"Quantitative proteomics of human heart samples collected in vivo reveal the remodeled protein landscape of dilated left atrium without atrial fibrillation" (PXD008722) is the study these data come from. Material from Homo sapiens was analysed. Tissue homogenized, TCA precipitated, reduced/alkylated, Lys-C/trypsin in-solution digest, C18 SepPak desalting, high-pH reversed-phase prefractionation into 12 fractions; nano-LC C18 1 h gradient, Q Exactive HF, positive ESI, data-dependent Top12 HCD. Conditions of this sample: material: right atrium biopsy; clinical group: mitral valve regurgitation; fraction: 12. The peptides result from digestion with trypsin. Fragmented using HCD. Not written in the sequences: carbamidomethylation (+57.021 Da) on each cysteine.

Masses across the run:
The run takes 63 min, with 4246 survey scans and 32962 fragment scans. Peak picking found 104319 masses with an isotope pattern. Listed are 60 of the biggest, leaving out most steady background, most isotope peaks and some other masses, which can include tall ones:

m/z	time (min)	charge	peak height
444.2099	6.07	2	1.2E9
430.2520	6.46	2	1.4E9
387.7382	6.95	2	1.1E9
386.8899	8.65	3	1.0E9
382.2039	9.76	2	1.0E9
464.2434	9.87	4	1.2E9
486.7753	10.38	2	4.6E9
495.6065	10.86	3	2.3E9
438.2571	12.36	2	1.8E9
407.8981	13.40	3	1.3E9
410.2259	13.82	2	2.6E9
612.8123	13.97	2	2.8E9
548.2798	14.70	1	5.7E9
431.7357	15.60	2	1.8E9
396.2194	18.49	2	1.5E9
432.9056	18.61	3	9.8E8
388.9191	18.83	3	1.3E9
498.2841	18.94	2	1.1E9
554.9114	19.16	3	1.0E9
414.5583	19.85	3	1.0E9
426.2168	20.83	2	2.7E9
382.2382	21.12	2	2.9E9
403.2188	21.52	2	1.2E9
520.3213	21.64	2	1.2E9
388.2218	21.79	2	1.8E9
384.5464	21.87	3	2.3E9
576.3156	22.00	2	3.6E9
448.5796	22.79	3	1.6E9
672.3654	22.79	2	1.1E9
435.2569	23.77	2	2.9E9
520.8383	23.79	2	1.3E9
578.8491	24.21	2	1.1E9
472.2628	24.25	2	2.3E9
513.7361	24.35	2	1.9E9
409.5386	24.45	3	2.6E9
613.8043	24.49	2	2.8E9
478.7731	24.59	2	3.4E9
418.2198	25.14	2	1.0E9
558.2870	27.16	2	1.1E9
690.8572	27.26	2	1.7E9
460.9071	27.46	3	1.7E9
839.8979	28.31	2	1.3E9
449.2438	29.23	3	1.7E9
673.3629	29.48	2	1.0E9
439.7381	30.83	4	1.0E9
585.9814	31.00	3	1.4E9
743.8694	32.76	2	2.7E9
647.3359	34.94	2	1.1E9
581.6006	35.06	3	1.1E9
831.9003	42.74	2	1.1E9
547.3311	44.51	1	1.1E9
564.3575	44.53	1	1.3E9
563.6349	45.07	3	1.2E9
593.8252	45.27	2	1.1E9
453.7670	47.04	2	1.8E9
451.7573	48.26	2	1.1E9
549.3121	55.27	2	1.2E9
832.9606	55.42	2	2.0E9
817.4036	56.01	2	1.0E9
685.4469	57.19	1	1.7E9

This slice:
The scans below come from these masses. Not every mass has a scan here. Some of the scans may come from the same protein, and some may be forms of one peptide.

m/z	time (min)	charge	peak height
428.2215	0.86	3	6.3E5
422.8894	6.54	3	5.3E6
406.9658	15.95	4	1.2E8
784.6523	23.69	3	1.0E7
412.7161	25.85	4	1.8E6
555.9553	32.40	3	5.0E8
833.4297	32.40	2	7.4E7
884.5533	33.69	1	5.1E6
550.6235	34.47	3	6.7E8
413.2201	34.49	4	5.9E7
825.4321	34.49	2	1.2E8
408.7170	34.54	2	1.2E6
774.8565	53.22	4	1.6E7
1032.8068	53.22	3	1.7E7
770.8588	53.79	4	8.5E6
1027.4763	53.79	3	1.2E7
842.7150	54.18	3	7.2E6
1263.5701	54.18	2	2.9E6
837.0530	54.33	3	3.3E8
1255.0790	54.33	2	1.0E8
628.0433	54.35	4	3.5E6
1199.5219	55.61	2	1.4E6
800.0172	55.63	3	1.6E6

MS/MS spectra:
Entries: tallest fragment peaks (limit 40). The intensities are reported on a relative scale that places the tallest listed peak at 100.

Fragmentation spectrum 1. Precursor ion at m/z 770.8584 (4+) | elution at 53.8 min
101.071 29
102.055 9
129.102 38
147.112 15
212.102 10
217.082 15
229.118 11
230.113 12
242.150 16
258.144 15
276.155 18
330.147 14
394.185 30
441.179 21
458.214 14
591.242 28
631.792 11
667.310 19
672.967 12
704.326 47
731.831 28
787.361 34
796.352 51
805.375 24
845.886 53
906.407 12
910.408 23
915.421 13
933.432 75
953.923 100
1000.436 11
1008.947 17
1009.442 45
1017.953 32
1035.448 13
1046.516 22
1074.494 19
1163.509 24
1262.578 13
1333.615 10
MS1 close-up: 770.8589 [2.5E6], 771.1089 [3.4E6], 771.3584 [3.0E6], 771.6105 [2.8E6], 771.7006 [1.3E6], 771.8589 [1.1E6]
Annotated peaks: {"147.112": "y1 +K", "276.155": "y2 +E", "906.407": "y7", "1035.448": "y8 +E", "1163.509": "y9 +Q", "1262.578": "y10 +V", "631.792": "y10^2+", "1333.615": "y11 +A", "667.310": "y11^2+", "731.831": "y12^2+ +E", "796.352": "y13^2+ +E", "845.886": "y14^2+ +V", "910.408": "y15^2+ +E", "953.923": "y16^2+ +S", "1017.953": "y17^2+ +Q", "1074.494": "y18^2+ +L", "591.242": "b5", "704.326": "b6 +L", "805.375": "b7 +T", "933.432": "b8 +Q", "1046.516": "b9 +L", "129.102": "y1-H2O", "258.144": "y2-H2O", "1008.947": "y17-H2O^2+", "1009.442": "y17-NH3^2+", "787.361": "b7-H2O", "394.185": "b7-H2O^2+", "915.421": "b8-H2O", "212.102": "internal-TQ-H2O", "217.082": "internal-ES", "229.118": "internal-DL", "230.113": "internal-TQ", "242.150": "internal-QL", "101.071": "imm Q", "102.055": "imm E"}
Interpretation: KMESDLTQLQSEVEEAVQECRNAEEK
Est. probability: 0.99
From: Myosin-6 (MYH6, P13533)

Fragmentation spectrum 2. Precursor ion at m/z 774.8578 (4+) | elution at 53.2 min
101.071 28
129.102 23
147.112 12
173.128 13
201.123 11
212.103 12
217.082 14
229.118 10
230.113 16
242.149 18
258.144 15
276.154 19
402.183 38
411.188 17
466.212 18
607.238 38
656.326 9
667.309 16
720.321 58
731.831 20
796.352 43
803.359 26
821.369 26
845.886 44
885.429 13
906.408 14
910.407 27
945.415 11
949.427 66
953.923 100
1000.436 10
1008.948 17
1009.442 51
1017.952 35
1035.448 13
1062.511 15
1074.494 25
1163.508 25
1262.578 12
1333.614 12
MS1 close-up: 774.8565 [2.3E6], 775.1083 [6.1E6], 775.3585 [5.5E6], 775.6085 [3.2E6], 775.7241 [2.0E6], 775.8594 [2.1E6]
Against scan 1, this peptide measures about 16.00 Da heavier. The peaks in common include that scan's y11^2+, y12^2+, y13^2+, y14^2+, y15^2+, y16^2+, y17^2+ and y18^2+. Moved by the same mass: that scan's b5 to 607.238, b6 to 720.321, b7 to 821.369, b8 to 949.427, b9 to 1062.511.
Annotated peaks: {"147.112": "y1 +K", "276.154": "y2 +E", "906.408": "y7", "1035.448": "y8 +E", "1163.508": "y9 +Q", "1262.578": "y10 +V", "1333.614": "y11 +A", "667.309": "y11^2+", "731.831": "y12^2+ +E", "796.352": "y13^2+ +E", "845.886": "y14^2+ +V", "910.407": "y15^2+ +E", "953.923": "y16^2+ +S", "1017.952": "y17^2+ +Q", "1074.494": "y18^2+ +L", "607.238": "b5", "720.321": "b6 +L", "821.369": "b7 +T", "411.188": "b7^2+", "949.427": "b8 +Q", "1062.511": "b9 +L", "129.102": "y1-H2O", "258.144": "y2-H2O", "945.415": "y16-NH3^2+", "1008.948": "y17-H2O^2+", "1009.442": "y17-NH3^2+", "656.326": "b6-CH4SO", "803.359": "b7-H2O", "402.183": "b7-H2O^2+", "885.429": "b8-CH4SO", "466.212": "b8-H2O^2+", "201.123": "internal-DL-CO", "212.103": "internal-TQ-H2O", "217.082": "internal-ES", "229.118": "internal-DL", "230.113": "internal-TQ", "242.149": "internal-QL", "101.071": "imm Q"}
Interpretation: KM(ox)ESDLTQLQSEVEEAVQECRNAEEK
Est. probability: 0.99
From: Myosin-6 (MYH6, P13533)

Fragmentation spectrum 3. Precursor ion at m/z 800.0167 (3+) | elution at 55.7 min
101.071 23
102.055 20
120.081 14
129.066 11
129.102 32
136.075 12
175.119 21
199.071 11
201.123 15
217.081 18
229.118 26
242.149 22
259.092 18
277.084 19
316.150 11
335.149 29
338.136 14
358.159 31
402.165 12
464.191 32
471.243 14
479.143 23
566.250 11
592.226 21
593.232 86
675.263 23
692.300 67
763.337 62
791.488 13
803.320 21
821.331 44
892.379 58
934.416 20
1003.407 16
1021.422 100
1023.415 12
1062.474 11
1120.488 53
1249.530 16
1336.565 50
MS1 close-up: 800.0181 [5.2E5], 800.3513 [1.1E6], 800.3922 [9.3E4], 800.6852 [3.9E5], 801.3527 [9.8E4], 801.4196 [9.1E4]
Annotated peaks: {"175.119": "y1 +R", "335.149": "y2 +C", "464.191": "y3 +E", "593.232": "y4 +Q(deam)", "692.300": "y5 +V", "763.337": "y6 +A", "892.379": "y7 +E", "1021.422": "y8 +E", "1120.488": "y9 +V", "1249.530": "y10 +E", "1336.565": "y11 +S", "277.084": "b2 +M(ox)E", "479.143": "b4 +SD", "592.226": "b5 +L", "821.331": "b7 +TQ", "934.416": "b8 +L", "1062.474": "b9 +Q", "1003.407": "y8-H2O", "675.263": "b6-H2O", "803.320": "b7-H2O", "199.071": "internal-ES-H2O", "201.123": "internal-DL-CO", "217.081": "internal-ES", "229.118": "internal-DL", "242.149": "internal-QL", "259.092": "internal-EE", "316.150": "internal-SDL", "358.159": "internal-EVE", "101.071": "imm Q", "102.055": "imm E"}
Interpretation: M(ox)ESDLTQLQSEVEEAVQ(deam)ECR
Est. probability: 0.99
From: Myosin-6 (MYH6, P13533)

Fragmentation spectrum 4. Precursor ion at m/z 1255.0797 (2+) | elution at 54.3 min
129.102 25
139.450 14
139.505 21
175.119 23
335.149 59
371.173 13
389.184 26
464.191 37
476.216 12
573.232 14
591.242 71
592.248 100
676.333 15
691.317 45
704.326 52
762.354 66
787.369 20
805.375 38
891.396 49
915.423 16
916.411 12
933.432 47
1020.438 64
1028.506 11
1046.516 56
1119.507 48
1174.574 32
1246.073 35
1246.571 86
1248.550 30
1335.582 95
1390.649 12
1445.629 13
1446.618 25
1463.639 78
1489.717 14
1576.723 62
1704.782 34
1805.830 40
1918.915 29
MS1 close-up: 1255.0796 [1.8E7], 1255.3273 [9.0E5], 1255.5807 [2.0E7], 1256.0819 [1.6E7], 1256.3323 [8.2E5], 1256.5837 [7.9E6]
Compared with scan 1, the neutral mass is about 571.26 Da lighter. The peaks in common include that scan's b5, b6, b7, b8 and b9. Moved by the same mass: that scan's y7 to 335.149 (y2 here), y8 to 464.191 (y3 here), y9 to 592.248 (y4 here), y10 to 691.317 (y5 here), y11 to 762.354 (y6 here).
Annotated peaks: {"175.119": "y1 +R", "335.149": "y2 +C", "464.191": "y3 +E", "592.248": "y4 +Q", "691.317": "y5 +V", "762.354": "y6 +A", "891.396": "y7 +E", "1020.438": "y8 +E", "1119.507": "y9 +V", "1248.550": "y10 +E", "1335.582": "y11 +S", "1463.639": "y12 +Q", "1576.723": "y13 +L", "1704.782": "y14 +Q", "1805.830": "y15 +T", "1918.915": "y16 +L", "389.184": "b3 +KME", "476.216": "b4 +S", "591.242": "b5 +D", "704.326": "b6 +L", "805.375": "b7 +T", "933.432": "b8 +Q", "1046.516": "b9 +L", "1174.574": "b10 +Q", "1390.649": "b12 +SE", "1489.717": "b13 +V", "1445.629": "y12-H2O", "1446.618": "y12-NH3", "371.173": "b3-H2O", "573.232": "b5-H2O", "787.369": "b7-H2O", "915.423": "b8-H2O", "916.411": "b8-NH3", "1028.506": "b9-H2O", "676.333": "a6", "1246.073": "p-H2O^2+", "1246.571": "p-NH3^2+"}
Interpretation: KMESDLTQLQSEVEEAVQECR
Est. probability: 0.99
From: Myosin-6 (MYH6, P13533)

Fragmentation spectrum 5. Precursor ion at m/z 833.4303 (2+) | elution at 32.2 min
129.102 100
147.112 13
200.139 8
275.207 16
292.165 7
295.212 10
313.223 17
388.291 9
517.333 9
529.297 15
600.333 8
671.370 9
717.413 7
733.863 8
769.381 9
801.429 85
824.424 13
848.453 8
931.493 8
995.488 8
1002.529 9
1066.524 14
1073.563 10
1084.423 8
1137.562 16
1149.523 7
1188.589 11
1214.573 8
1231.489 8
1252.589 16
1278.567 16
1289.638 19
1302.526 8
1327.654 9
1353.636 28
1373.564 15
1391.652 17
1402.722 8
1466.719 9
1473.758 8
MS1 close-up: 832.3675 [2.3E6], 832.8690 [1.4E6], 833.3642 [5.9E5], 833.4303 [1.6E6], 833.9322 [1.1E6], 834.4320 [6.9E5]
Annotated peaks: {"147.112": "y1 +K", "275.207": "y2 +K", "388.291": "y3 +L", "517.333": "y4 +E", "717.413": "y6 +AE", "848.453": "y7 +M", "995.488": "y8 +M(ox)", "1066.524": "y9 +A", "1137.562": "y10 +A", "1252.589": "y11 +D", "1353.636": "y12 +T", "1466.719": "y13 +I", "733.863": "y13^2+", "769.381": "y14^2+ +A", "200.139": "b2 +KA", "313.223": "b3 +I", "529.297": "b5 +TD", "600.333": "b6 +A", "671.370": "b7 +A", "1149.523": "b11", "1278.567": "b12 +E", "1391.652": "b13 +L", "129.102": "y1-H2O", "931.493": "y8-CH4SO", "1002.529": "y9-CH4SO", "1073.563": "y10-CH4SO", "1188.589": "y11-CH4SO", "1289.638": "y12-CH4SO", "1402.722": "y13-CH4SO", "1473.758": "y14-CH4SO", "295.212": "b3-H2O", "1214.573": "b12-CH4SO", "1327.654": "b13-CH4SO", "801.429": "p-CH4SO^2+", "824.424": "p-H2O^2+"}
Interpretation: KAITDAAM(ox)MAEELKK
Est. probability: 0.90
Other possibilities: KAITDAAMM(ox)AEELKK, 0.05
Localization is not certain.
From: Myosin-6 (MYH6, P13533) (or a close relative)

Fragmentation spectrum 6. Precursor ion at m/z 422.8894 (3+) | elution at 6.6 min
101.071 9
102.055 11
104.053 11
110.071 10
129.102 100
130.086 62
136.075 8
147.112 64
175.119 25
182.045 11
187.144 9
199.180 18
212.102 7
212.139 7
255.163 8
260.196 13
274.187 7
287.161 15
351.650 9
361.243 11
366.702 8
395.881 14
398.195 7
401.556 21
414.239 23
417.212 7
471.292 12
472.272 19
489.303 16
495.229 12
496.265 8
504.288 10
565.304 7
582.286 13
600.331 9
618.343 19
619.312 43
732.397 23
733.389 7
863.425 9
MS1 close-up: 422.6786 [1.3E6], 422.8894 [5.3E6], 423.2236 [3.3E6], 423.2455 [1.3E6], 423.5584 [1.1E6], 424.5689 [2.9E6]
Annotated peaks: {"147.112": "y1 +K", "260.196": "y2 +I", "361.243": "y3 +T", "489.303": "y4 +Q", "618.343": "y5 +E", "863.425": "y7 +NM", "496.265": "y8^2+ +K", "129.102": "y1-H2O", "130.086": "y1-NH3", "471.292": "y4-H2O", "472.272": "y4-NH3", "600.331": "y5-H2O", "212.139": "b2-CH4SO", "495.229": "b8-H2O^2+", "401.556": "p-CH4SO^3+", "417.212": "p-NH3^3+", "101.071": "imm Q", "102.055": "imm E", "104.053": "imm M"}
Interpretation: M(ox)KKNMEQTIK
Est. probability: 0.98
From: Myosin-6 (MYH6, P13533) (or a close relative)

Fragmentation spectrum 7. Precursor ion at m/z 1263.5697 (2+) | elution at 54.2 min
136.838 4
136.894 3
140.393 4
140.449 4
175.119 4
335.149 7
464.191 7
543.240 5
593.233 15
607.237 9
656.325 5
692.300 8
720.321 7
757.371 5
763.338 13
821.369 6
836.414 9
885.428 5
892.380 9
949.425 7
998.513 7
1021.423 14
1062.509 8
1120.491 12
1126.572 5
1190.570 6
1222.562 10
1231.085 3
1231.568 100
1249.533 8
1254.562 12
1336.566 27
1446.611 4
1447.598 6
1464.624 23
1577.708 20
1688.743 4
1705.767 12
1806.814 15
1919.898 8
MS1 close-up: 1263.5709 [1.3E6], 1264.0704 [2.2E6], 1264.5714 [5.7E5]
Against scan 3, the neutral mass is about 128.10 Da heavier. The peaks in common include that scan's y4, y5, y6, y7, y8, y9, y10 and y11. Shifted by that mass: scan 3's b4 to 607.237 (b5 here), b5 to 720.321 (b6 here), b7 to 949.425 (b8 here), b8 to 1062.509 (b9 here), b9 to 1190.570 (b10 here).
Annotated peaks: {"175.119": "y1 +R", "335.149": "y2 +C", "464.191": "y3 +E", "593.233": "y4 +Q(deam)", "692.300": "y5 +V", "763.338": "y6 +A", "892.380": "y7 +E", "1021.423": "y8 +E", "1120.491": "y9 +V", "1249.533": "y10 +E", "1336.566": "y11 +S", "1464.624": "y12 +Q", "1577.708": "y13 +L", "1705.767": "y14 +Q", "1806.814": "y15 +T", "1919.898": "y16 +L", "607.237": "b5", "720.321": "b6 +L", "821.369": "b7 +T", "949.425": "b8 +Q", "1062.509": "b9 +L", "1190.570": "b10 +Q", "1446.611": "y12-H2O", "1447.598": "y12-NH3", "1688.743": "y14-NH3", "543.240": "b5-CH4SO", "656.325": "b6-CH4SO", "757.371": "b7-CH4SO", "885.428": "b8-CH4SO", "998.513": "b9-CH4SO", "1126.572": "b10-CH4SO", "1231.568": "p-CH4SO^2+", "1254.562": "p-H2O^2+"}
Interpretation: KM(ox)ESDLTQLQSEVEEAVQ(deam)ECR
Est. probability: 0.99
From: Myosin-6 (MYH6, P13533)

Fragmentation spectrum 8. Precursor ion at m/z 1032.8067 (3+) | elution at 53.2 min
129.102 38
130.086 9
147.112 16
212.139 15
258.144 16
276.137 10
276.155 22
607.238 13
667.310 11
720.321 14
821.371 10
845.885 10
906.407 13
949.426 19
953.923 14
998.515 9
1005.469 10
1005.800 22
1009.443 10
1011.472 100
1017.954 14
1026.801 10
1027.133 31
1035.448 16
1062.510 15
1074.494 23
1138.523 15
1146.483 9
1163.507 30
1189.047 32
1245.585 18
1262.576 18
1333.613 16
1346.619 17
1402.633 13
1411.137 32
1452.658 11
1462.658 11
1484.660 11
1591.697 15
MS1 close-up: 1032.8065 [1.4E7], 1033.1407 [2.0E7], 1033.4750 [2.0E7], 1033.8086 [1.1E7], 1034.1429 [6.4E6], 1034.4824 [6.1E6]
Same neutral mass as scan 2, at another charge and at about the same time. Shared peaks include that scan's y9, y10, y11, y11^2+, y14^2+, y16^2+, y17^2+ and y18^2+.
Annotated peaks: {"147.112": "y1 +K", "276.155": "y2 +E", "906.407": "y7", "1035.448": "y8 +E", "1163.507": "y9 +Q", "1262.576": "y10 +V", "1333.613": "y11 +A", "667.310": "y11^2+", "1462.658": "y12 +E", "1591.697": "y13 +E", "845.885": "y14^2+ +V", "953.923": "y16^2+ +SE", "1017.954": "y17^2+ +Q", "1074.494": "y18^2+ +L", "1138.523": "y19^2+ +Q", "1189.047": "y20^2+ +T", "1245.585": "y21^2+ +L", "1484.660": "y25^2+", "276.137": "b2 +KM(ox)", "607.238": "b5 +ESD", "720.321": "b6 +L", "821.371": "b7 +T", "949.426": "b8 +Q", "1062.510": "b9 +L", "1346.619": "b23^2+", "1411.137": "b24^2+ +E", "129.102": "y1-H2O", "130.086": "y1-NH3", "258.144": "y2-H2O", "1146.483": "y9-NH3", "1009.443": "y17-NH3^2+", "1452.658": "y25-CH4SO^2+", "212.139": "b2-CH4SO", "998.515": "b9-CH4SO", "1011.472": "p-CH4SO^3+", "1026.801": "p-H2O^3+", "1027.133": "p-NH3^3+"}
Interpretation: KM(ox)ESDLTQLQSEVEEAVQECRNAEEK
Est. probability: 0.99
From: Myosin-6 (MYH6, P13533)

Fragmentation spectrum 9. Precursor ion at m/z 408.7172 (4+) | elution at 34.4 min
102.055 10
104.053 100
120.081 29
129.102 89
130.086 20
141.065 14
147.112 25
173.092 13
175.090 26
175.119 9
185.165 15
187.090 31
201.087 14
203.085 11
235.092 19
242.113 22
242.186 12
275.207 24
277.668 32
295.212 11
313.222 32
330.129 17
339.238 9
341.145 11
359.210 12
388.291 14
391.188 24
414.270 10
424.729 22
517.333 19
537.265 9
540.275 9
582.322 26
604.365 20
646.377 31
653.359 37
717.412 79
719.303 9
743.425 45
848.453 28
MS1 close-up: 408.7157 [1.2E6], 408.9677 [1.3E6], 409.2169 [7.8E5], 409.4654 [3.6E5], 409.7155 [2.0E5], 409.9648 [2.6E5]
Compared with scan 5, the neutral mass is about 34.01 Da lighter. Shared peaks include scan 5's b3, y1, y2, y3, y4, y6 and y7.
Annotated peaks: {"147.112": "y1 +K", "275.207": "y2 +K", "388.291": "y3 +L", "517.333": "y4 +E", "646.377": "y5 +E", "717.412": "y6 +A", "359.210": "y6^2+", "848.453": "y7 +M", "424.729": "y7^2+", "313.222": "b3 +KAI", "414.270": "b4 +T", "582.322": "b6 +D(-h2o)A", "653.359": "b7 +A", "129.102": "y1-H2O", "130.086": "y1-NH3", "295.212": "b3-H2O", "173.092": "internal-AE-CO", "175.090": "internal-AM-CO", "201.087": "internal-AE", "203.085": "internal-AM", "242.186": "internal-LK", "330.129": "internal-AEE", "341.145": "internal-TD(-h2o)AA", "102.055": "imm E", "104.053": "imm M"}
Interpretation: KAITD(-h2o)AAMMAEELKK
Est. probability: 0.80
Other possibilities: KAIT(-h2o)DAAMMAEELKK, 0.05
Localization is not certain.
From: Myosin-6 (MYH6, P13533) (or a close relative)

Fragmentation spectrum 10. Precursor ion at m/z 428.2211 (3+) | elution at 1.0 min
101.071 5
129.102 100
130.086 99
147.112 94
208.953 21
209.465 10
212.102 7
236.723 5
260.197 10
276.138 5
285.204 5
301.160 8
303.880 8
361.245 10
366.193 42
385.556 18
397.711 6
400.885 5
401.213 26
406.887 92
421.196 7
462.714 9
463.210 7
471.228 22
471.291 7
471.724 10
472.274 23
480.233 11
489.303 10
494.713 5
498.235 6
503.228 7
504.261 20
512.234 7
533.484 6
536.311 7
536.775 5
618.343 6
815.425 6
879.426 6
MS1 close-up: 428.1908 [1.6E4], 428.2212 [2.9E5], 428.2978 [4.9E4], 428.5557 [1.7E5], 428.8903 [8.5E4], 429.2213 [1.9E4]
Compared with scan 6, the neutral mass is about 16.00 Da heavier. Recurring here: scan 6's y1, y2, y3, y4 and y5. Moved by the same mass, divided by the ion's charge: scan 6's y7 to 879.426, y8^2+ to 504.261.
Annotated peaks: {"147.112": "y1 +K", "260.197": "y2 +I", "361.245": "y3 +T", "489.303": "y4 +Q", "618.343": "y5 +E", "879.426": "y7 +NM(ox)", "504.261": "y8^2+ +K", "276.138": "b2 +M(ox)K", "512.234": "b8^2+", "129.102": "y1-H2O", "130.086": "y1-NH3", "471.291": "y4-H2O", "472.274": "y4-NH3", "301.160": "y5-NH3^2+", "815.425": "y7-CH4SO", "503.228": "b8-H2O^2+", "406.887": "p-CH4SO^3+", "101.071": "imm Q"}
Interpretation: M(ox)KKNM(ox)EQTIK
Est. probability: 0.99
From: Myosin-6 (MYH6, P13533) (or a close relative)

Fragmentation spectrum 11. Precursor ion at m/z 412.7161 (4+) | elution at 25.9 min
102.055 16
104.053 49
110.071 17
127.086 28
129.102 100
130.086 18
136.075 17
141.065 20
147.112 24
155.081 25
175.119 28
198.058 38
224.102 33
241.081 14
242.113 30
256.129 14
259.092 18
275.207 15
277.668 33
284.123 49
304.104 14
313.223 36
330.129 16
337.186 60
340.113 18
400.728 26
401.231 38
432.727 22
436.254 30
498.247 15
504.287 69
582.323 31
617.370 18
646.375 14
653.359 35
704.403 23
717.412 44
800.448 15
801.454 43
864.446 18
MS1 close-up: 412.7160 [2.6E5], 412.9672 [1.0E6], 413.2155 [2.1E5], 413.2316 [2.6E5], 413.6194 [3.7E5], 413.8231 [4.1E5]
Against scan 5, the neutral mass is about 18.01 Da lighter. Recurring here: that scan's b3, y1, y2 and y6. Shifted by that mass: scan 5's b6 to 582.323, b7 to 653.359.
Annotated peaks: {"147.112": "y1 +K", "275.207": "y2 +K", "646.375": "y5 +EEL", "717.412": "y6 +A", "864.446": "y7 +M(ox)", "432.727": "y7^2+", "498.247": "y8^2+ +M", "313.223": "b3 +KAI", "582.323": "b6 +TD(-h2o)A", "653.359": "b7 +A", "129.102": "y1-H2O", "130.086": "y1-NH3", "800.448": "y7-CH4SO", "400.728": "y7-CH4SO^2+", "330.129": "internal-AEE", "102.055": "imm E", "104.053": "imm M"}
Interpretation: KAITD(-h2o)AAMM(ox)AEELKK
Est. probability: 0.50
Other possibilities: KAIT(-h2o)DAAMM(ox)AEELKK, 0.40
Localization is not certain.
From: Myosin-6 (MYH6, P13533) (or a close relative)

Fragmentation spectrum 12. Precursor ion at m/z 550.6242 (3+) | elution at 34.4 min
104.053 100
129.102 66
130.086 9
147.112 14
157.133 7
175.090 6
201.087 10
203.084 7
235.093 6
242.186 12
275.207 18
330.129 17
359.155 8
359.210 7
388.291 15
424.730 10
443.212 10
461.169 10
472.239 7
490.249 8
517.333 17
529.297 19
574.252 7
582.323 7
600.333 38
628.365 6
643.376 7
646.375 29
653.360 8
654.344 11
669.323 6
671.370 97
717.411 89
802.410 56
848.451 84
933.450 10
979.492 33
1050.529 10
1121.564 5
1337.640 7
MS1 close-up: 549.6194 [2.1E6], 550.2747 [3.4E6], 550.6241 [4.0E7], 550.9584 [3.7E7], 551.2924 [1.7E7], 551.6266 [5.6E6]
Against scan 5, the neutral mass is about 16.00 Da lighter. Recurring here: scan 5's b6, b7, y1, y2, y3, y4, y6 and y7. Moved by the same mass: that scan's y8 to 979.492, y9 to 1050.529, y10 to 1121.564, y12 to 1337.640.
Annotated peaks: {"147.112": "y1 +K", "275.207": "y2 +K", "388.291": "y3 +L", "517.333": "y4 +E", "646.375": "y5 +E", "717.411": "y6 +A", "359.210": "y6^2+", "848.451": "y7 +M", "424.730": "y7^2+", "979.492": "y8 +M", "490.249": "y8^2+", "1050.529": "y9 +A", "1121.564": "y10 +A", "1337.640": "y12 +TD", "669.323": "y12^2+", "529.297": "b5", "600.333": "b6 +A", "671.370": "b7 +A", "802.410": "b8 +M", "933.450": "b9 +M", "129.102": "y1-H2O", "130.086": "y1-NH3", "628.365": "y5-H2O", "582.323": "b6-H2O", "653.360": "b7-H2O", "654.344": "b7-NH3", "643.376": "a7", "175.090": "internal-AM-CO", "201.087": "internal-AE", "203.084": "internal-AM", "242.186": "internal-LK", "330.129": "internal-AEE", "359.155": "internal-TDAA", "443.212": "internal-AEEL", "461.169": "internal-MAEE", "104.053": "imm M"}
Interpretation: KAITDAAMMAEELKK
Est. probability: 0.99
From: Myosin-6 (MYH6, P13533) (or a close relative)

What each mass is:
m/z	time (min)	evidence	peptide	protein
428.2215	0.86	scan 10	M(ox)KKNM(ox)EQTIK	MYH6 (or a close relative)
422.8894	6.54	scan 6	M(ox)KKNMEQTIK	MYH6 (or a close relative)
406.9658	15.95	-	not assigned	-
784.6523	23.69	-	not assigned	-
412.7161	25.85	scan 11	KAITD(-h2o)AAMM(ox)AEELKK (site uncertain)	MYH6 (or a close relative)
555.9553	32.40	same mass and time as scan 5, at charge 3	KAITDAAM(ox)MAEELKK (site uncertain)	MYH6 (or a close relative)
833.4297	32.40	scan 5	KAITDAAM(ox)MAEELKK (site uncertain)	MYH6 (or a close relative)
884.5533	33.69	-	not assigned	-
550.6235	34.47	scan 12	KAITDAAMMAEELKK	MYH6 (or a close relative)
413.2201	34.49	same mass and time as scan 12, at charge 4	KAITDAAMMAEELKK	MYH6 (or a close relative)
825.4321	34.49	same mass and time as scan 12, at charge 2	KAITDAAMMAEELKK	MYH6 (or a close relative)
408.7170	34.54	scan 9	KAITD(-h2o)AAMMAEELKK (site uncertain)	MYH6 (or a close relative)
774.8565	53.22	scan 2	KM(ox)ESDLTQLQSEVEEAVQECRNAEEK	MYH6
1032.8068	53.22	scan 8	KM(ox)ESDLTQLQSEVEEAVQECRNAEEK	MYH6
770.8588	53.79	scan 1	KMESDLTQLQSEVEEAVQECRNAEEK	MYH6
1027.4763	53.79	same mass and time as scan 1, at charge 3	KMESDLTQLQSEVEEAVQECRNAEEK	MYH6
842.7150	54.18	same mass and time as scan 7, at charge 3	KM(ox)ESDLTQLQSEVEEAVQ(deam)ECR	MYH6
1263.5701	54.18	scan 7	KM(ox)ESDLTQLQSEVEEAVQ(deam)ECR	MYH6
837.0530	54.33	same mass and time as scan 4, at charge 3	KMESDLTQLQSEVEEAVQECR	MYH6
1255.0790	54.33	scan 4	KMESDLTQLQSEVEEAVQECR	MYH6
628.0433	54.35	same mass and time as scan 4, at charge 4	KMESDLTQLQSEVEEAVQECR	MYH6
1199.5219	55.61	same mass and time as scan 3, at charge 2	M(ox)ESDLTQLQSEVEEAVQ(deam)ECR	MYH6
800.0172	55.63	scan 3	M(ox)ESDLTQLQSEVEEAVQ(deam)ECR	MYH6

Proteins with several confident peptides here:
- Scans 1, 2, 3, 4, 5, 6, 7, 8, 9, 10, 11 and 12: 5 peptides of Myosin-6 (MYH6, P13533). These scans cover residues 1731-1756, 1759-1773 and 1784-1793 of its 1939 residues. 2 of the peptides could also come from a close relative.